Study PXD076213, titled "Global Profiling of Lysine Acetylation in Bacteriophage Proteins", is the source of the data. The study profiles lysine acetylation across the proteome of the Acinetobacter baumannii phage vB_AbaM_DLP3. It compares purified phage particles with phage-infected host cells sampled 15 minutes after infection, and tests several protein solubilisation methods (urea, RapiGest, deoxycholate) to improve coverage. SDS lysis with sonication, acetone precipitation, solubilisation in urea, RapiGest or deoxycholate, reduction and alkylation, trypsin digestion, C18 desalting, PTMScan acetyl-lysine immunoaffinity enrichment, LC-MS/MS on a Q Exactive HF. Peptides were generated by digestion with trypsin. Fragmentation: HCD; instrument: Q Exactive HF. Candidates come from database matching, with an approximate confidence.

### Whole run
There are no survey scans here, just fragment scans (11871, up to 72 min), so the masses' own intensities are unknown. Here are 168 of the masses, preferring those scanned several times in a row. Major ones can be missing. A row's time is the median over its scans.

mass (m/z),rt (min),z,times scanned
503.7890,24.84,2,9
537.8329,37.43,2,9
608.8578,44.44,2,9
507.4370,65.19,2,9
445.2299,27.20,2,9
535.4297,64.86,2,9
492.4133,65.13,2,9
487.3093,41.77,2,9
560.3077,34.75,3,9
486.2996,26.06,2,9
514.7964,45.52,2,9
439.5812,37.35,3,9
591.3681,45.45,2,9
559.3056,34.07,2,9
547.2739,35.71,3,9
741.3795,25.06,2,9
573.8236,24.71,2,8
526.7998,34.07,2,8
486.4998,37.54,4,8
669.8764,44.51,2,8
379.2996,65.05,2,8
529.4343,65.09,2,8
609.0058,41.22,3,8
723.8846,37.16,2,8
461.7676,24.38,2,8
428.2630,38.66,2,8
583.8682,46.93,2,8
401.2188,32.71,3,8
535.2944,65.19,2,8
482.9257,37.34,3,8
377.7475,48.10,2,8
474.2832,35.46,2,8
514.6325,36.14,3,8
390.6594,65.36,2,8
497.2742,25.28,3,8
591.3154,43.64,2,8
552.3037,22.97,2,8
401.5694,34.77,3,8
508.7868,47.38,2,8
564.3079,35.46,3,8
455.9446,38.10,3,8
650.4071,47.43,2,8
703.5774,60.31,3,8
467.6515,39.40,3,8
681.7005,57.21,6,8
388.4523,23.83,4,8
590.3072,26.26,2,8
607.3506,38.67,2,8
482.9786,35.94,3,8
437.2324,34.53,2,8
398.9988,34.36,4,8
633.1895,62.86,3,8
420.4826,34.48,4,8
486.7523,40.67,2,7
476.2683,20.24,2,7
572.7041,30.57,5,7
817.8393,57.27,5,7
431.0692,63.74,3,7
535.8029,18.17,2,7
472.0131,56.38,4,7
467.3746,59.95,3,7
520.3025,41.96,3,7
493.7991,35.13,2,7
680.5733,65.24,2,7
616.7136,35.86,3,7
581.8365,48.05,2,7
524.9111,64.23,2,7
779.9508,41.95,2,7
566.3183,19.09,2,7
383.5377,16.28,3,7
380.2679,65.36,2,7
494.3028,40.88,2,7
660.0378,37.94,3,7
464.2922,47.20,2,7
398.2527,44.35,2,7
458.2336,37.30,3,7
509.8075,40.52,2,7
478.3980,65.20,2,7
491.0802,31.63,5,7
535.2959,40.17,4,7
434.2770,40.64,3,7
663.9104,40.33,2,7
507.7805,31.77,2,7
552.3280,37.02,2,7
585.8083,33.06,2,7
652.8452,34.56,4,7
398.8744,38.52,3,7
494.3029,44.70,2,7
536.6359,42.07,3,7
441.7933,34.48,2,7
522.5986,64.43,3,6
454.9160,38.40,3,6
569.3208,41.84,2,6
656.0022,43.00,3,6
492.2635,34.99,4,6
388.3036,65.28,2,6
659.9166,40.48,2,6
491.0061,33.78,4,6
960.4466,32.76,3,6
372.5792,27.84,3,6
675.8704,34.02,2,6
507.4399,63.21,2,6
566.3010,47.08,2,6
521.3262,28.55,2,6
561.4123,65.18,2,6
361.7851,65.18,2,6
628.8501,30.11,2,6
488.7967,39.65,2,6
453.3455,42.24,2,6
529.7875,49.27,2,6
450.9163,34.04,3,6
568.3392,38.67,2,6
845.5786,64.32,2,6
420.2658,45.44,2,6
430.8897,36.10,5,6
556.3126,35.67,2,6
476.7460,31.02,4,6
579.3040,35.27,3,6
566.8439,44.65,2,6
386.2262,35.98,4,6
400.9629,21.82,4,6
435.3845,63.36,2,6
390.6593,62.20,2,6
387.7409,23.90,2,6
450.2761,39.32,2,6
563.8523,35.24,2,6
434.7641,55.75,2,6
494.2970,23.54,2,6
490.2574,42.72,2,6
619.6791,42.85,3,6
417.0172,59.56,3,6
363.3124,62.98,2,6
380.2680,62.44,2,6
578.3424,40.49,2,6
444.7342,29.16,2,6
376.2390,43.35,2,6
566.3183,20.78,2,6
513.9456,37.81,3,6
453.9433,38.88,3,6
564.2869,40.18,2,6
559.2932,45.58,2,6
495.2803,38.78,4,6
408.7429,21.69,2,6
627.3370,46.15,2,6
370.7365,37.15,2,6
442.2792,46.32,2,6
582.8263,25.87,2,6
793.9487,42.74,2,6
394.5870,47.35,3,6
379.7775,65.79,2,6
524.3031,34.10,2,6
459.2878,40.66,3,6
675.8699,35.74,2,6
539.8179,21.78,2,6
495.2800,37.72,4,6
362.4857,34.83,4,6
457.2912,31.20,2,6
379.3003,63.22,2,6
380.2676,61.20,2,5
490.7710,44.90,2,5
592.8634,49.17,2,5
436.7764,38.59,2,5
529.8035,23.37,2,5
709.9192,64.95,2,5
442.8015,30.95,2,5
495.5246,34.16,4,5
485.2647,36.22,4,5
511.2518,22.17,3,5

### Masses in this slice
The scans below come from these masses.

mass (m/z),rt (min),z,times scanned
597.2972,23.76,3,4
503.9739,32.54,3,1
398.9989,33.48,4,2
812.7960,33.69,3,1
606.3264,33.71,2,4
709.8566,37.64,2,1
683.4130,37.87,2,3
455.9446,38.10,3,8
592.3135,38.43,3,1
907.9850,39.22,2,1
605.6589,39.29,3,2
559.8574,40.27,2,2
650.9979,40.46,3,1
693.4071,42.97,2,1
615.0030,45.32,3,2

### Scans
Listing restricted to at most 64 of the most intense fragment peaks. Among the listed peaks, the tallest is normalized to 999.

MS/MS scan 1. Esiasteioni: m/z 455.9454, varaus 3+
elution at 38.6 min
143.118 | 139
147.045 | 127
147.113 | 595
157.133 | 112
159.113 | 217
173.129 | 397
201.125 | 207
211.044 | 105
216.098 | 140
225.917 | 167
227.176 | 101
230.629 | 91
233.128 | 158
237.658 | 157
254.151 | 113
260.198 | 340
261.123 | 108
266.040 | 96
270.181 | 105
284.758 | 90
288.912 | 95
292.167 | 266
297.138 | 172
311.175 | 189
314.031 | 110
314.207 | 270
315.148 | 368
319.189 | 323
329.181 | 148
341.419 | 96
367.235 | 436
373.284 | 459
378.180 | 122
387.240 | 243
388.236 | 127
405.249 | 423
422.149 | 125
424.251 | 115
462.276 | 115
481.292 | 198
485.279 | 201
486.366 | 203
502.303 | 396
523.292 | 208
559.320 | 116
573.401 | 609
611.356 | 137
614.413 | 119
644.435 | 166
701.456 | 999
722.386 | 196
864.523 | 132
Assignments: {"147.113": "y1 +K", "260.198": "y2 +I", "373.284": "y3 +L", "486.366": "y4 +I", "573.401": "y5 +S", "644.435": "y6 +A", "701.456": "y7 +G", "864.523": "y8 +Y", "481.292": "y9^2 +P", "292.167": "b2 +YK", "405.249": "b3 +L", "502.303": "b4 +P", "722.386": "b6 +YG", "314.207": "y6-NH3^2", "424.251": "y8-NH3^2", "387.240": "b3-H2O", "485.279": "b4-NH3", "173.129": "int SI-CO", "201.125": "int SI", "216.098": "int GAS", "227.176": "int IL", "233.128": "int PY-CO", "261.123": "int PY", "329.181": "int GASI"}
Proposed peptides:
#1 YKLPYGASILIK [low, 50%]
#2 YKLPYGASILLK [low, 50%]
Mass alone cannot separate the I and L versions.

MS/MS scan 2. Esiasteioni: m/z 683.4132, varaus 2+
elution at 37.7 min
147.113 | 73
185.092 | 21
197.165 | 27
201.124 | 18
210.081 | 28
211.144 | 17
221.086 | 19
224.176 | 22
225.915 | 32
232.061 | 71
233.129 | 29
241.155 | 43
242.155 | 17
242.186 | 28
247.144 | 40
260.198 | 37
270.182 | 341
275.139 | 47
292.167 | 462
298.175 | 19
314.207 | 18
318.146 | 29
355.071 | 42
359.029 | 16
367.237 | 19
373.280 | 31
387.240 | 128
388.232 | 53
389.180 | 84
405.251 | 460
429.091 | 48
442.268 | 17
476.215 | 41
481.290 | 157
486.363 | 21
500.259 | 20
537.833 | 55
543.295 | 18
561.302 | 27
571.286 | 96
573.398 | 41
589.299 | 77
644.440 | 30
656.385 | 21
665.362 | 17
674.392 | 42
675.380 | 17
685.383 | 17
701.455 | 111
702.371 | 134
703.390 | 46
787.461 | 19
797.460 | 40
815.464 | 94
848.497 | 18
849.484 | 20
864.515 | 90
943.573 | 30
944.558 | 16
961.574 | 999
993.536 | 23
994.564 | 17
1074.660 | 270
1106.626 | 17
Assignments: {"147.113": "y1 +K", "260.198": "y2 +I", "373.280": "y3 +L", "486.363": "y4 +I", "573.398": "y5 +S", "644.440": "y6 +A", "701.455": "y7 +G", "864.515": "y8 +Y", "961.574": "y9 +P", "481.290": "y9^2", "1074.660": "y10 +L", "537.833": "y10^2", "292.167": "b2 +YK", "405.251": "b3 +L", "665.362": "b5 +PY", "993.536": "b9", "1106.626": "b10 +L", "242.186": "y2-H2O", "314.207": "y6-NH3^2", "943.573": "y9-H2O", "944.558": "y9-NH3", "275.139": "b2-NH3", "387.240": "b3-H2O", "201.124": "int SI", "211.144": "int LP", "318.146": "int PYG", "389.180": "int PYGA", "476.215": "int PYGAS", "589.299": "int PYGASI"}
Proposed peptides:
#1 YKLPYGASILIK [low, 50%]
#2 YKLPYGASILLK [low, 50%]
Mass alone cannot separate the I and L versions.

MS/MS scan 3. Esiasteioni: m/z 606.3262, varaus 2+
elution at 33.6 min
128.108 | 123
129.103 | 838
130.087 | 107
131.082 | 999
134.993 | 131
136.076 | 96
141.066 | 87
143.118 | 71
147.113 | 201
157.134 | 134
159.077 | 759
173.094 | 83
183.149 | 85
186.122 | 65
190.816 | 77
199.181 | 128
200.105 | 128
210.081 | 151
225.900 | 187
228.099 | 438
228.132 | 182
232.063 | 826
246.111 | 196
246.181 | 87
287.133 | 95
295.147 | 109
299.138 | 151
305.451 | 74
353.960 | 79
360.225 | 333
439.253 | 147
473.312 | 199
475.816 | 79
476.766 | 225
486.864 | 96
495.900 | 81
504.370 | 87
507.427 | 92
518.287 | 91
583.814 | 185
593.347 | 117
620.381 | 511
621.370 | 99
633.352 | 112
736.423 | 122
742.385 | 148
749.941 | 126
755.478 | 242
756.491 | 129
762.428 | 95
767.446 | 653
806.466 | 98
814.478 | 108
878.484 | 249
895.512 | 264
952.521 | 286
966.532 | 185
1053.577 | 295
Assignments: {"147.113": "y1 +K", "246.181": "y2 +V", "360.225": "y3 +N", "473.312": "y4 +I", "620.381": "y5 +F", "767.446": "y6 +F", "895.512": "y7 +Q", "966.532": "y8 +A", "1053.577": "y9 +S", "159.077": "b2 +SA", "246.111": "b3 +S", "129.103": "y1-H2O", "130.087": "y1-NH3", "878.484": "y7-NH3", "518.287": "y9-H2O^2", "141.066": "b2-H2O", "228.099": "b3-H2O", "299.138": "b4-H2O", "131.082": "a2", "200.105": "int AQ", "295.147": "int FF"}
Proposed peptides:
#1 SASAQFFINVK [high, 99%]

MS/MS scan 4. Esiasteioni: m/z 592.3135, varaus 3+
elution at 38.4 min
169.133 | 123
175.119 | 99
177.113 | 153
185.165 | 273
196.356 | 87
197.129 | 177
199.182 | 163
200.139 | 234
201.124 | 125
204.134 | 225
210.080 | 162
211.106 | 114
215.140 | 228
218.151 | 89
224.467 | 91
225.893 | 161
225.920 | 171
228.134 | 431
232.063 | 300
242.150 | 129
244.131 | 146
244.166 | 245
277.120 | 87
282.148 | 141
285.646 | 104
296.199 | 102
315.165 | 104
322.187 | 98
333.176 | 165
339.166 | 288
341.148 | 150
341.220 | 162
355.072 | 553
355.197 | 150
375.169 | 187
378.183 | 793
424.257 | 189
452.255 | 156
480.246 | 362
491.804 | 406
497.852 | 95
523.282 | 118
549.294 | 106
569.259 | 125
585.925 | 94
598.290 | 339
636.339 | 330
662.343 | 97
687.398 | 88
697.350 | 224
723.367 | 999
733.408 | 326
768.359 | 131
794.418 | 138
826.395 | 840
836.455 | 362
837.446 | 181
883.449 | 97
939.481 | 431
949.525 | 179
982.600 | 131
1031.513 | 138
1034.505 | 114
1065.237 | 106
Assignments: {"204.134": "y2 +GK", "333.176": "y3 +E", "480.246": "y4 +F", "636.339": "y6 +GV", "723.367": "y7 +S", "836.455": "y8 +I", "949.525": "y9 +I", "355.197": "b3 +KEP", "598.290": "b5 +DQ", "697.350": "b6 +V", "826.395": "b7 +E", "939.481": "b8 +I", "315.165": "y3-H2O", "244.131": "int SGV", "341.148": "int PDQ", "569.259": "int PDQVE"}
Proposed peptides:
#1 KEPDQVEIISGVFEGK [high, 99%]

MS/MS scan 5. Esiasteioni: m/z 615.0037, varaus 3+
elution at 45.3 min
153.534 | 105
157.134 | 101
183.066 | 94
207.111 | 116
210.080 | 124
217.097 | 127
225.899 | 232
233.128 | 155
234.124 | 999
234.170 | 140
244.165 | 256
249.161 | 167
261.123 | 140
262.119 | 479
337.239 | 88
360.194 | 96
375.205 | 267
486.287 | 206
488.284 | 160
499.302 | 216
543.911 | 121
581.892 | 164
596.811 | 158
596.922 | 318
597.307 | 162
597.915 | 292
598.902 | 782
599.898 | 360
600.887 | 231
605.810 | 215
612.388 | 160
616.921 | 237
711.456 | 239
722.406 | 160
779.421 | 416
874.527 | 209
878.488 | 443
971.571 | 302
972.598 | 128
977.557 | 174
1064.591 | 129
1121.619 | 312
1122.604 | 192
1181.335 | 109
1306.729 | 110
Assignments: {"244.165": "y2 +PK", "488.284": "y4 +PF", "722.406": "y6 +PH", "878.488": "y8 +VG", "977.557": "y9 +V", "262.119": "b2 +NF", "375.205": "b3 +I", "779.421": "b7", "1064.591": "b10 +SVV", "1121.619": "b11 +G", "234.124": "a2"}
Proposed peptides:
#1 NFIYAIGSVVGPHPFPK [high, 99%]

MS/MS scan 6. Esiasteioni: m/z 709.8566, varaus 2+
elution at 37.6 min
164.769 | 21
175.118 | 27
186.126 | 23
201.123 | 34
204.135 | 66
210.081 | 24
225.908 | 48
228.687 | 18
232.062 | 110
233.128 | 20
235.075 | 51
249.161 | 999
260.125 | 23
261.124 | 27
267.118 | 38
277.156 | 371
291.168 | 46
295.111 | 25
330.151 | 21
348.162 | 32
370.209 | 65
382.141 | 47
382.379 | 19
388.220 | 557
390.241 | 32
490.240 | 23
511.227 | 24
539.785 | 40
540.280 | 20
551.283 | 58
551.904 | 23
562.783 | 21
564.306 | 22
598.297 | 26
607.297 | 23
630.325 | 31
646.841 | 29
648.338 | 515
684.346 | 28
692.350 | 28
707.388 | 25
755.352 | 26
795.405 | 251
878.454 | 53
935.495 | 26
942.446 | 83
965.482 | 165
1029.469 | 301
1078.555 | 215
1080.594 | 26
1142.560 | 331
Assignments: {"204.135": "y2 +GK", "291.168": "y3 +S", "388.220": "y4 +P", "551.283": "y5 +Y", "648.338": "y6 +P", "795.405": "y7 +F", "942.446": "y8 +M[+15.9949]", "1029.469": "y9 +S", "1142.560": "y10 +L", "277.156": "b2 +YI", "390.241": "b3 +L", "186.126": "y2-H2O", "370.209": "y4-H2O", "630.325": "y6-H2O", "965.482": "y9-CH4SO", "1078.555": "y10-CH4SO", "562.783": "y10-H2O^2", "249.161": "a2", "201.123": "int LS", "233.128": "int PY-CO", "235.075": "int SM[+15.9949]", "261.124": "int PY", "267.118": "int M[+15.9949]F-CO", "295.111": "int M[+15.9949]F", "330.151": "int LSM[+15.9949]-H2O", "348.162": "int LSM[+15.9949]"}
Proposed peptides:
#1 YILSM[+15.9949]FPYPSGK [high, 99%]

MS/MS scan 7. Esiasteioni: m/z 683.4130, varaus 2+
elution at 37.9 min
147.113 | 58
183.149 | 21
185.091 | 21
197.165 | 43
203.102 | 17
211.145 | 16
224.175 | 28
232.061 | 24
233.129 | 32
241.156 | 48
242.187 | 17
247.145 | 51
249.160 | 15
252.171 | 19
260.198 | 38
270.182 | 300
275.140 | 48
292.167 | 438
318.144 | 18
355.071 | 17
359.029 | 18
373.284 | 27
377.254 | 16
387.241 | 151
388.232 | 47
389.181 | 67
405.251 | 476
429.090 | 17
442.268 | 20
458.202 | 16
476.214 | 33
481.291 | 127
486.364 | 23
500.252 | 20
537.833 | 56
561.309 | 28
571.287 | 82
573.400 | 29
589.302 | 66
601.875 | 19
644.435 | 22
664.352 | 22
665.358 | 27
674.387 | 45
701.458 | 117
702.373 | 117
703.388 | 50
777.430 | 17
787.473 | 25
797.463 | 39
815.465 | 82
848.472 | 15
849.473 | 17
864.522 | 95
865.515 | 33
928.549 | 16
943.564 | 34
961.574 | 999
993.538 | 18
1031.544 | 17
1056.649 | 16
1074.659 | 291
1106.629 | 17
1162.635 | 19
Assignments: {"147.113": "y1 +K", "260.198": "y2 +I", "373.284": "y3 +L", "486.364": "y4 +I", "573.400": "y5 +S", "644.435": "y6 +A", "701.458": "y7 +G", "864.522": "y8 +Y", "961.574": "y9 +P", "481.291": "y9^2", "1074.659": "y10 +L", "537.833": "y10^2", "601.875": "y11^2 +K", "292.167": "b2 +YK", "405.251": "b3 +L", "993.538": "b9", "1106.629": "b10 +L", "242.187": "y2-H2O", "943.564": "y9-H2O", "1056.649": "y10-H2O", "275.140": "b2-NH3", "387.241": "b3-H2O", "377.254": "a3", "183.149": "int LP-CO", "211.145": "int LP", "318.144": "int PYG", "389.181": "int PYGA", "476.214": "int PYGAS", "589.302": "int PYGASI"}
Proposed peptides:
#1 YKLPYGASILIK [low, 50%]
#2 YKLPYGASILLK [low, 50%]
Mass alone cannot separate the I and L versions.

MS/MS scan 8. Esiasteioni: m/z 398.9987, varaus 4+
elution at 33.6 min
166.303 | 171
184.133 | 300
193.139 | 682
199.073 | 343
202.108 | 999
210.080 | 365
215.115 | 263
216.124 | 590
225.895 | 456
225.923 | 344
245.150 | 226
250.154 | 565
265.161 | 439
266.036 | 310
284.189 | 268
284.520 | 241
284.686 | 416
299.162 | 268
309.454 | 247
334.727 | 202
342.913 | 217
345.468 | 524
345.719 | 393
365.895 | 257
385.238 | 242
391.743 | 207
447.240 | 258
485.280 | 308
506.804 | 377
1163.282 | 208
Assignments: {"485.280": "y10^2", "391.743": "b8^2", "215.115": "y2-NH3"}
Proposed peptides:
#1 AILRAVGTLAPAARGR [low, 45%]

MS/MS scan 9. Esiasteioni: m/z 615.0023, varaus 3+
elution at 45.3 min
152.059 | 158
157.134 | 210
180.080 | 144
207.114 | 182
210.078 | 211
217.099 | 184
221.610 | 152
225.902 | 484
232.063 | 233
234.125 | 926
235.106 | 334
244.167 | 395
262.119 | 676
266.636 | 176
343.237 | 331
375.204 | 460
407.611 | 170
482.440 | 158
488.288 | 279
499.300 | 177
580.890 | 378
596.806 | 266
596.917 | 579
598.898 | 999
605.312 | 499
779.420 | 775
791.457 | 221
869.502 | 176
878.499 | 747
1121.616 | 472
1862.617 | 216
Same precursor as scan 5 and at about the same time. Shared peaks include scan 5's b2, b3, b7, b11, y2, y4 and y8.
Assignments: {"244.167": "y2 +PK", "488.288": "y4 +PF", "878.499": "y8", "791.457": "y15^2", "262.119": "b2 +NF", "375.204": "b3 +I", "779.420": "b7", "1121.616": "b11", "234.125": "a2"}
Proposed peptides:
#1 NFIYAIGSVVGPHPFPK [fairly high, 90%]

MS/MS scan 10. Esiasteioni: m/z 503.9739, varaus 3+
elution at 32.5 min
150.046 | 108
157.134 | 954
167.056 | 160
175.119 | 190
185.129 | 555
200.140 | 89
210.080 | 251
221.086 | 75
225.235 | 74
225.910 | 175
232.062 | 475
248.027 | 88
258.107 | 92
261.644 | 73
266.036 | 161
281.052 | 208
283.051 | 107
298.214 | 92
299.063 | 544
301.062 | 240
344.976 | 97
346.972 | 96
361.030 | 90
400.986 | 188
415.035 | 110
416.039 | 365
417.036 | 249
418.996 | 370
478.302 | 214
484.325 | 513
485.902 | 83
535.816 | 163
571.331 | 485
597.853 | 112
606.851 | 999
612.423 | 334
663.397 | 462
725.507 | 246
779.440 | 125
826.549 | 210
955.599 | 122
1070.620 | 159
Assignments: {"175.119": "y1 +R", "484.325": "y4 +PVL", "612.423": "y5 +K", "725.507": "y6 +L", "826.549": "y7 +T", "955.599": "y8 +E", "478.302": "y8^2", "1070.620": "y9 +D", "535.816": "y9^2", "571.331": "y10^2 +A", "606.851": "y11^2 +A", "663.397": "y12^2 +I", "185.129": "b2 +AL", "298.214": "b3 +I", "597.853": "y11-H2O^2", "157.134": "a2", "258.107": "int AAD"}
Proposed peptides:
#1 ALIAADETLKPVLR [high, 99%]

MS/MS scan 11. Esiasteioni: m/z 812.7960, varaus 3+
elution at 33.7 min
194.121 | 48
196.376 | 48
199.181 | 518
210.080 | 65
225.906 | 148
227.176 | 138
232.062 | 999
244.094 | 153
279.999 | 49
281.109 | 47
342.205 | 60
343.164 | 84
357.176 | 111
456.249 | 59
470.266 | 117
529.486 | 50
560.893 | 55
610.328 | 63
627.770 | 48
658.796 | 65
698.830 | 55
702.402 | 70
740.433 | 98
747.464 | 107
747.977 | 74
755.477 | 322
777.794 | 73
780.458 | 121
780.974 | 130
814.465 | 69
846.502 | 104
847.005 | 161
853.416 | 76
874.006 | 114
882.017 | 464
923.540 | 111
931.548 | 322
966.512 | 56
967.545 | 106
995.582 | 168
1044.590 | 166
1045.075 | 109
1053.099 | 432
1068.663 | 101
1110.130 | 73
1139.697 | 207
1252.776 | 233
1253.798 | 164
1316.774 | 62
Assignments: no assignments
Proposed peptides: no reliable match

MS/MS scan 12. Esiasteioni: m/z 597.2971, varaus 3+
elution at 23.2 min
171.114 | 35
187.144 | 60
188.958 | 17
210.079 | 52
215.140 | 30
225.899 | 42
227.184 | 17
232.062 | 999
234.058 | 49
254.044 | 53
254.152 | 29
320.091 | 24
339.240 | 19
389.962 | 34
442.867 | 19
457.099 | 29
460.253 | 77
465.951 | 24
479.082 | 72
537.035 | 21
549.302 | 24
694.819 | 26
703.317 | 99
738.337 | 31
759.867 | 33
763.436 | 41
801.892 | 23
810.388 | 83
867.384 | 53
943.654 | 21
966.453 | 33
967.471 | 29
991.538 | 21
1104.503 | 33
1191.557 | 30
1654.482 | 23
Assignments: {"460.253": "y4", "738.337": "y6 +YD", "867.384": "y7 +E", "966.453": "y8 +V", "703.317": "y12^2", "759.867": "y13^2 +I", "810.388": "y14^2 +T", "171.114": "b2 +GI", "694.819": "y12-NH3^2", "254.152": "b3-H2O"}
Proposed peptides:
#1 GITINTSHVEYDSPTR [fairly high, 90%]

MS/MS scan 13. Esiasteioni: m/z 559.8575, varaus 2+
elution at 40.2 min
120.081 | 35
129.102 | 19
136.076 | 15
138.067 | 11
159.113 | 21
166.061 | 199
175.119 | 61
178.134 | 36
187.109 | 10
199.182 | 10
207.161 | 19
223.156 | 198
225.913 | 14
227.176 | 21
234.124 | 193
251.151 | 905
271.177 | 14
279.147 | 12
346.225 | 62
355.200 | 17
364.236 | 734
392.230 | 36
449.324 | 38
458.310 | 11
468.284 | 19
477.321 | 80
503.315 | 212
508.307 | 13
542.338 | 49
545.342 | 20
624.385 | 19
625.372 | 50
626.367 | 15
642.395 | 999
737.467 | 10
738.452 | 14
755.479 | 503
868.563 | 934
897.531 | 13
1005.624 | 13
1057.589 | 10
Assignments: {"642.395": "y5", "755.479": "y6 +L", "868.563": "y7 +I", "1005.624": "y8 +H", "503.315": "y8^2", "251.151": "b2 +IH", "364.236": "b3 +I", "477.321": "b4 +L", "129.102": "y1-H2O", "624.385": "y5-H2O", "625.372": "y5-NH3", "737.467": "y6-H2O", "738.452": "y6-NH3", "346.225": "b3-H2O", "223.156": "a2", "449.324": "a4", "199.182": "int IL-CO", "227.176": "int IL"}
Proposed peptides:
#1 IHILERPLK [high, 99%]

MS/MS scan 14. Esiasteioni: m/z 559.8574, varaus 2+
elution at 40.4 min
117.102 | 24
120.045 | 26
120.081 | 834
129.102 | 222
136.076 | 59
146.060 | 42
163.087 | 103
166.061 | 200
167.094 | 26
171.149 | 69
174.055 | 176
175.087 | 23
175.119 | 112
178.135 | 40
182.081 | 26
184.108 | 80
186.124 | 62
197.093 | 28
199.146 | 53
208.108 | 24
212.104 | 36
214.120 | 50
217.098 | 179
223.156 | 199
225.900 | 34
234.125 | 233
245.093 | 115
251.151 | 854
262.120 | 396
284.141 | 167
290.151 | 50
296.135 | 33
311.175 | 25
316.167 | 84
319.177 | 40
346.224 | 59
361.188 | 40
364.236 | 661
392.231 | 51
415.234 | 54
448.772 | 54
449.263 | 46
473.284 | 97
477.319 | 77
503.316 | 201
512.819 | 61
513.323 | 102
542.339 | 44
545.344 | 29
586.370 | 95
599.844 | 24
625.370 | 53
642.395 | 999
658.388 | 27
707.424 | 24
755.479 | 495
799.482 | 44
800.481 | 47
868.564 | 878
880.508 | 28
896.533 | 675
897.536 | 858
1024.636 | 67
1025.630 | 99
The same precursor as scan 13 and at about the same time. Recurring here: scan 13's b2, b3, b4, y5, y6, y7 and y8^2.
Assignments: {"642.395": "y5", "755.479": "y6 +L", "868.564": "y7 +I", "503.316": "y8^2 +H", "251.151": "b2 +IH", "364.236": "b3 +I", "477.319": "b4 +L", "129.102": "y1-H2O", "625.370": "y5-NH3", "346.224": "b3-H2O", "223.156": "a2"}
Proposed peptides:
#1 IHILERPLK [high, 99%]

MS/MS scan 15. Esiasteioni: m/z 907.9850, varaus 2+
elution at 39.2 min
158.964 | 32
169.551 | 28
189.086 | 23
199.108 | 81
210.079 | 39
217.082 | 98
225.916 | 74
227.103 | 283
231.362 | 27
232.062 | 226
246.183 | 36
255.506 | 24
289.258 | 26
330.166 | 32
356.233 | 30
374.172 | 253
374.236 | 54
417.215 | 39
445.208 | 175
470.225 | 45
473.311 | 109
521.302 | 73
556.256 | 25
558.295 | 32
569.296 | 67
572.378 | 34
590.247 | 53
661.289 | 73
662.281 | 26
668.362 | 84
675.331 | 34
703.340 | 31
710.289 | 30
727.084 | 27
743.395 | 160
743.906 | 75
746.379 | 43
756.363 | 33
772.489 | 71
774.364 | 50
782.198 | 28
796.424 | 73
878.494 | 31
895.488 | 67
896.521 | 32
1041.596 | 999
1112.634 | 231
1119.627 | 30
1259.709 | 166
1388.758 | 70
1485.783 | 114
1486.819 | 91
Assignments: {"246.183": "y2 +VK", "374.236": "y3 +Q", "473.311": "y4 +V", "572.378": "y5 +V", "772.489": "y7 +TV", "1041.596": "y10 +PGD", "521.302": "y10^2", "1112.634": "y11 +A", "1259.709": "y12 +F", "1388.758": "y13 +E", "1485.783": "y14 +P", "743.395": "y14^2", "217.082": "b2 +TD", "330.166": "b3 +L", "556.256": "b5 +PE", "703.340": "b6 +F", "774.364": "b7 +A", "356.233": "y3-H2O", "756.363": "b7-H2O", "189.086": "a2", "746.379": "a7", "199.108": "int PE-CO", "227.103": "int PE", "374.172": "int PEF", "445.208": "int PEFA", "470.225": "int PGDTV", "569.296": "int PGDTVV"}
Proposed peptides:
#1 TDLPEFAPGDTVVVQVK [high, 99%]

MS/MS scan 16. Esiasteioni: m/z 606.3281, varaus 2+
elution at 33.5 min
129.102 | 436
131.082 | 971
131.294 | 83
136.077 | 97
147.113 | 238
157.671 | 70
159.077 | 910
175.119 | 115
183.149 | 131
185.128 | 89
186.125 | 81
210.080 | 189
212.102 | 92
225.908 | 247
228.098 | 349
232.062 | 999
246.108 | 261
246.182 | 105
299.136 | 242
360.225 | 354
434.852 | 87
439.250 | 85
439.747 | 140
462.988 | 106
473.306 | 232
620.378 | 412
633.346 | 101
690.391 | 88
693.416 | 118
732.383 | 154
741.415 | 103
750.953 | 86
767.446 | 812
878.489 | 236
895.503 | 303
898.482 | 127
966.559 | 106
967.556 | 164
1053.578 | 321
Same precursor as scan 3 and at about the same time. Shared peaks include scan 3's y1, y2, y3, y4, y5, y6, y7 and y9.
Assignments: {"147.113": "y1 +K", "246.182": "y2 +V", "360.225": "y3 +N", "473.306": "y4 +I", "620.378": "y5 +F", "767.446": "y6 +F", "895.503": "y7 +Q", "1053.578": "y9 +SA", "159.077": "b2 +SA", "246.108": "b3 +S", "129.102": "y1-H2O", "878.489": "y7-NH3", "439.747": "y7-NH3^2", "228.098": "b3-H2O", "299.136": "b4-H2O", "131.082": "a2"}
Proposed peptides:
#1 SASAQFFINVK [high, 99%]

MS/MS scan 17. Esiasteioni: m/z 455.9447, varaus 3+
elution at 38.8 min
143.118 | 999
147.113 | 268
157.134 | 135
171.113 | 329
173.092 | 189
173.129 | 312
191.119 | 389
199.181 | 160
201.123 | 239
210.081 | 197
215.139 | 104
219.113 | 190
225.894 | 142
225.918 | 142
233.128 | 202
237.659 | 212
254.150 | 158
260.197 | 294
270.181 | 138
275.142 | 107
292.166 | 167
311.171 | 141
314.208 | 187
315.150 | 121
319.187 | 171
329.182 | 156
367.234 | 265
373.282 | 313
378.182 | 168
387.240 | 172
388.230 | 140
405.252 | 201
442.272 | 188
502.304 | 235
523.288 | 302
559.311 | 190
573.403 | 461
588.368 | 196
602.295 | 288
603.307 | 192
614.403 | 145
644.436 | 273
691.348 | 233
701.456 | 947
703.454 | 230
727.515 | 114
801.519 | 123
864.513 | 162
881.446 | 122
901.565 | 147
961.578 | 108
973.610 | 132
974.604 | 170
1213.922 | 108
Assignments: {"147.113": "y1 +K", "260.197": "y2 +I", "373.282": "y3 +L", "573.403": "y5 +SI", "644.436": "y6 +A", "701.456": "y7 +G", "864.513": "y8 +Y", "961.578": "y9 +P", "292.166": "b2 +YK", "405.252": "b3 +L", "502.304": "b4 +P", "314.208": "y6-NH3^2", "275.142": "b2-NH3", "387.240": "b3-H2O", "329.182": "int GASI"}
Proposed peptides:
#1 YKLPYGASILIK [low, 50%]
#2 YKLPYGASILLK [low, 50%]
Mass alone cannot separate the I and L versions.

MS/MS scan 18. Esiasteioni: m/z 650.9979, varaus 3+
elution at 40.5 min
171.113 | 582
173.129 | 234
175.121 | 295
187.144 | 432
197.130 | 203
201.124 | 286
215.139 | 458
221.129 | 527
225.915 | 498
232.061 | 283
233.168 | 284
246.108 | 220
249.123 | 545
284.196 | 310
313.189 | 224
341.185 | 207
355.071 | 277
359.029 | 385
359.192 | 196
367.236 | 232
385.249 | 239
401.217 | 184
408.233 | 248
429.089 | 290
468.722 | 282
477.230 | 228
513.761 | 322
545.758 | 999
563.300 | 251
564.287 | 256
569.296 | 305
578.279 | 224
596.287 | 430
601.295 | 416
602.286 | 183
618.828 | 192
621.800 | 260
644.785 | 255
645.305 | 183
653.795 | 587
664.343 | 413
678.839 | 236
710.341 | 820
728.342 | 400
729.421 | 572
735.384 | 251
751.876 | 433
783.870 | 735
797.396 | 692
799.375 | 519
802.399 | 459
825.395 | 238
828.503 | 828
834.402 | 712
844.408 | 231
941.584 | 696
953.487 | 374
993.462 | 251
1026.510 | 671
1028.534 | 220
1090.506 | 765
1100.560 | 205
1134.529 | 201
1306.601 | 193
Assignments: {"175.121": "y1 +R", "728.342": "y6", "799.375": "y7 +A", "468.722": "y8^2 +H", "993.462": "y9 +G", "1090.506": "y10 +P", "545.758": "y10^2", "596.287": "y11^2 +T", "1306.601": "y12 +D", "653.795": "y12^2", "710.341": "y13^2 +L", "783.870": "y14^2 +F", "834.402": "y15^2 +T", "171.113": "b2 +GI", "284.196": "b3 +I", "385.249": "b4 +T", "644.785": "y12-H2O^2", "825.395": "y15-H2O^2", "367.236": "b4-H2O"}
Proposed peptides:
#1 GIITFLDTPGHASFTSMR [low, 55%]
#2 GIITFLDTPGHAAFTSM[+15.9949]R [very low, 35%]
Different peptides fit this precursor.

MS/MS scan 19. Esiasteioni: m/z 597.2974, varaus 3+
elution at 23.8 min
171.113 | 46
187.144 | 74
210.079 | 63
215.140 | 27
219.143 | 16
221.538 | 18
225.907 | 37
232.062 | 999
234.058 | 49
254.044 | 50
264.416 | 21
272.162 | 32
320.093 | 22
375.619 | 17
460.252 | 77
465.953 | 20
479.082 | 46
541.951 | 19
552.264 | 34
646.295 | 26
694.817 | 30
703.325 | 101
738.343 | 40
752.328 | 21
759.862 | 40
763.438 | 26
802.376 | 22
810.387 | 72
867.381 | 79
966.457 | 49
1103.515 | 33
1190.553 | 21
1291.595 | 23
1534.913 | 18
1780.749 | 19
Same precursor as scan 12. Shared peaks include scan 12's b2, y4, y6, y7, y8, y12^2, y13^2 and y14^2.
Assignments: {"460.252": "y4", "738.343": "y6 +YD", "867.381": "y7 +E", "966.457": "y8 +V", "1103.515": "y9 +H", "552.264": "y9^2", "1190.553": "y10 +S", "1291.595": "y11 +T", "646.295": "y11^2", "703.325": "y12^2 +N", "759.862": "y13^2 +I", "810.387": "y14^2 +T", "171.113": "b2 +GI", "272.162": "b3 +T", "694.817": "y12-NH3^2"}
Proposed peptides:
#1 GITINTSHVEYDSPTR [high, 99%]

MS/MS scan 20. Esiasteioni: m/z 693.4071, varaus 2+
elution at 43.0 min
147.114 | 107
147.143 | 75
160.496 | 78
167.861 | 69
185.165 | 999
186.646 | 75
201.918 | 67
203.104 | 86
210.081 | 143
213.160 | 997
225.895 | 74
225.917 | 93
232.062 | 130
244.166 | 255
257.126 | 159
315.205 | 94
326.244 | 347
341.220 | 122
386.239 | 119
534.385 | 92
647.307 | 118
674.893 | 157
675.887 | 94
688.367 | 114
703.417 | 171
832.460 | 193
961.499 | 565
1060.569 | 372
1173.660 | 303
Assignments: {"147.114": "y1 +K", "244.166": "y2 +P", "315.205": "y3 +A", "386.239": "y4 +A", "703.417": "y7 +FAV", "832.460": "y8 +E", "961.499": "y9 +E", "1060.569": "y10 +V", "1173.660": "y11 +L", "213.160": "b2 +LV", "326.244": "b3 +L", "185.165": "a2"}
Proposed peptides:
#1 LVLVEEFAVAAPK [high, 99%]

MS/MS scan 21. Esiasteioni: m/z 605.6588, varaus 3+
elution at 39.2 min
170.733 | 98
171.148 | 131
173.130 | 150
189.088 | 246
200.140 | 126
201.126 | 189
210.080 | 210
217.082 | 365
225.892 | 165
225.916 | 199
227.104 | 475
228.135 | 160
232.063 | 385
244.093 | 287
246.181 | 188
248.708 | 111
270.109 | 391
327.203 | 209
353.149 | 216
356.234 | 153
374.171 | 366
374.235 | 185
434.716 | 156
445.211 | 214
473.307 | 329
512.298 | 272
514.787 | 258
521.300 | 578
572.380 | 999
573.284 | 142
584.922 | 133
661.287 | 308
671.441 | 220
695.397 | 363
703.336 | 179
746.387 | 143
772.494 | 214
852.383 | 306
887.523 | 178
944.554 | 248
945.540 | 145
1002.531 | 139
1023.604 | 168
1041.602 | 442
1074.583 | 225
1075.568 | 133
Same neutral mass as scan 15, at another charge and at about the same time. The peaks in common include that scan's b6, y2, y3, y4, y5, y7, y10 and y10^2.
Assignments: {"246.181": "y2 +VK", "374.235": "y3 +Q", "473.307": "y4 +V", "572.380": "y5 +V", "671.441": "y6 +V", "772.494": "y7 +T", "887.523": "y8 +D", "944.554": "y9 +G", "1041.602": "y10 +P", "521.300": "y10^2", "217.082": "b2 +TD", "703.336": "b6", "512.298": "y10-H2O^2", "189.088": "a2", "173.130": "int TV-CO", "200.140": "int VQ-CO", "201.126": "int TV", "227.104": "int PE", "228.135": "int VQ", "270.109": "int PGD", "327.203": "int VVQ", "374.171": "int PEF", "445.211": "int PEFA"}
Proposed peptides:
#1 TDLPEFAPGDTVVVQVK [high, 99%]

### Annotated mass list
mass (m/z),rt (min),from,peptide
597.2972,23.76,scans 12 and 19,GITINTSHVEYDSPTR
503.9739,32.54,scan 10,ALIAADETLKPVLR
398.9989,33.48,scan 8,AILRAVGTLAPAARGR (only a guess)
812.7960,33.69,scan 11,unassigned
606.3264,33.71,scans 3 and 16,SASAQFFINVK
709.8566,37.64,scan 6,YILSM[+15.9949]FPYPSGK
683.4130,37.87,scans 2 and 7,YKLPYGASILIK (I or L uncertain)
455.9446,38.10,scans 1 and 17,YKLPYGASILIK (I or L uncertain)
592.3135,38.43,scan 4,KEPDQVEIISGVFEGK
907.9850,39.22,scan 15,TDLPEFAPGDTVVVQVK
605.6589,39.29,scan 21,TDLPEFAPGDTVVVQVK
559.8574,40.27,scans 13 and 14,IHILERPLK
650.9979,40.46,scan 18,GIITFLDTPGHASFTSMR (uncertain)
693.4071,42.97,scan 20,LVLVEEFAVAAPK
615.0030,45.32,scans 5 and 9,NFIYAIGSVVGPHPFPK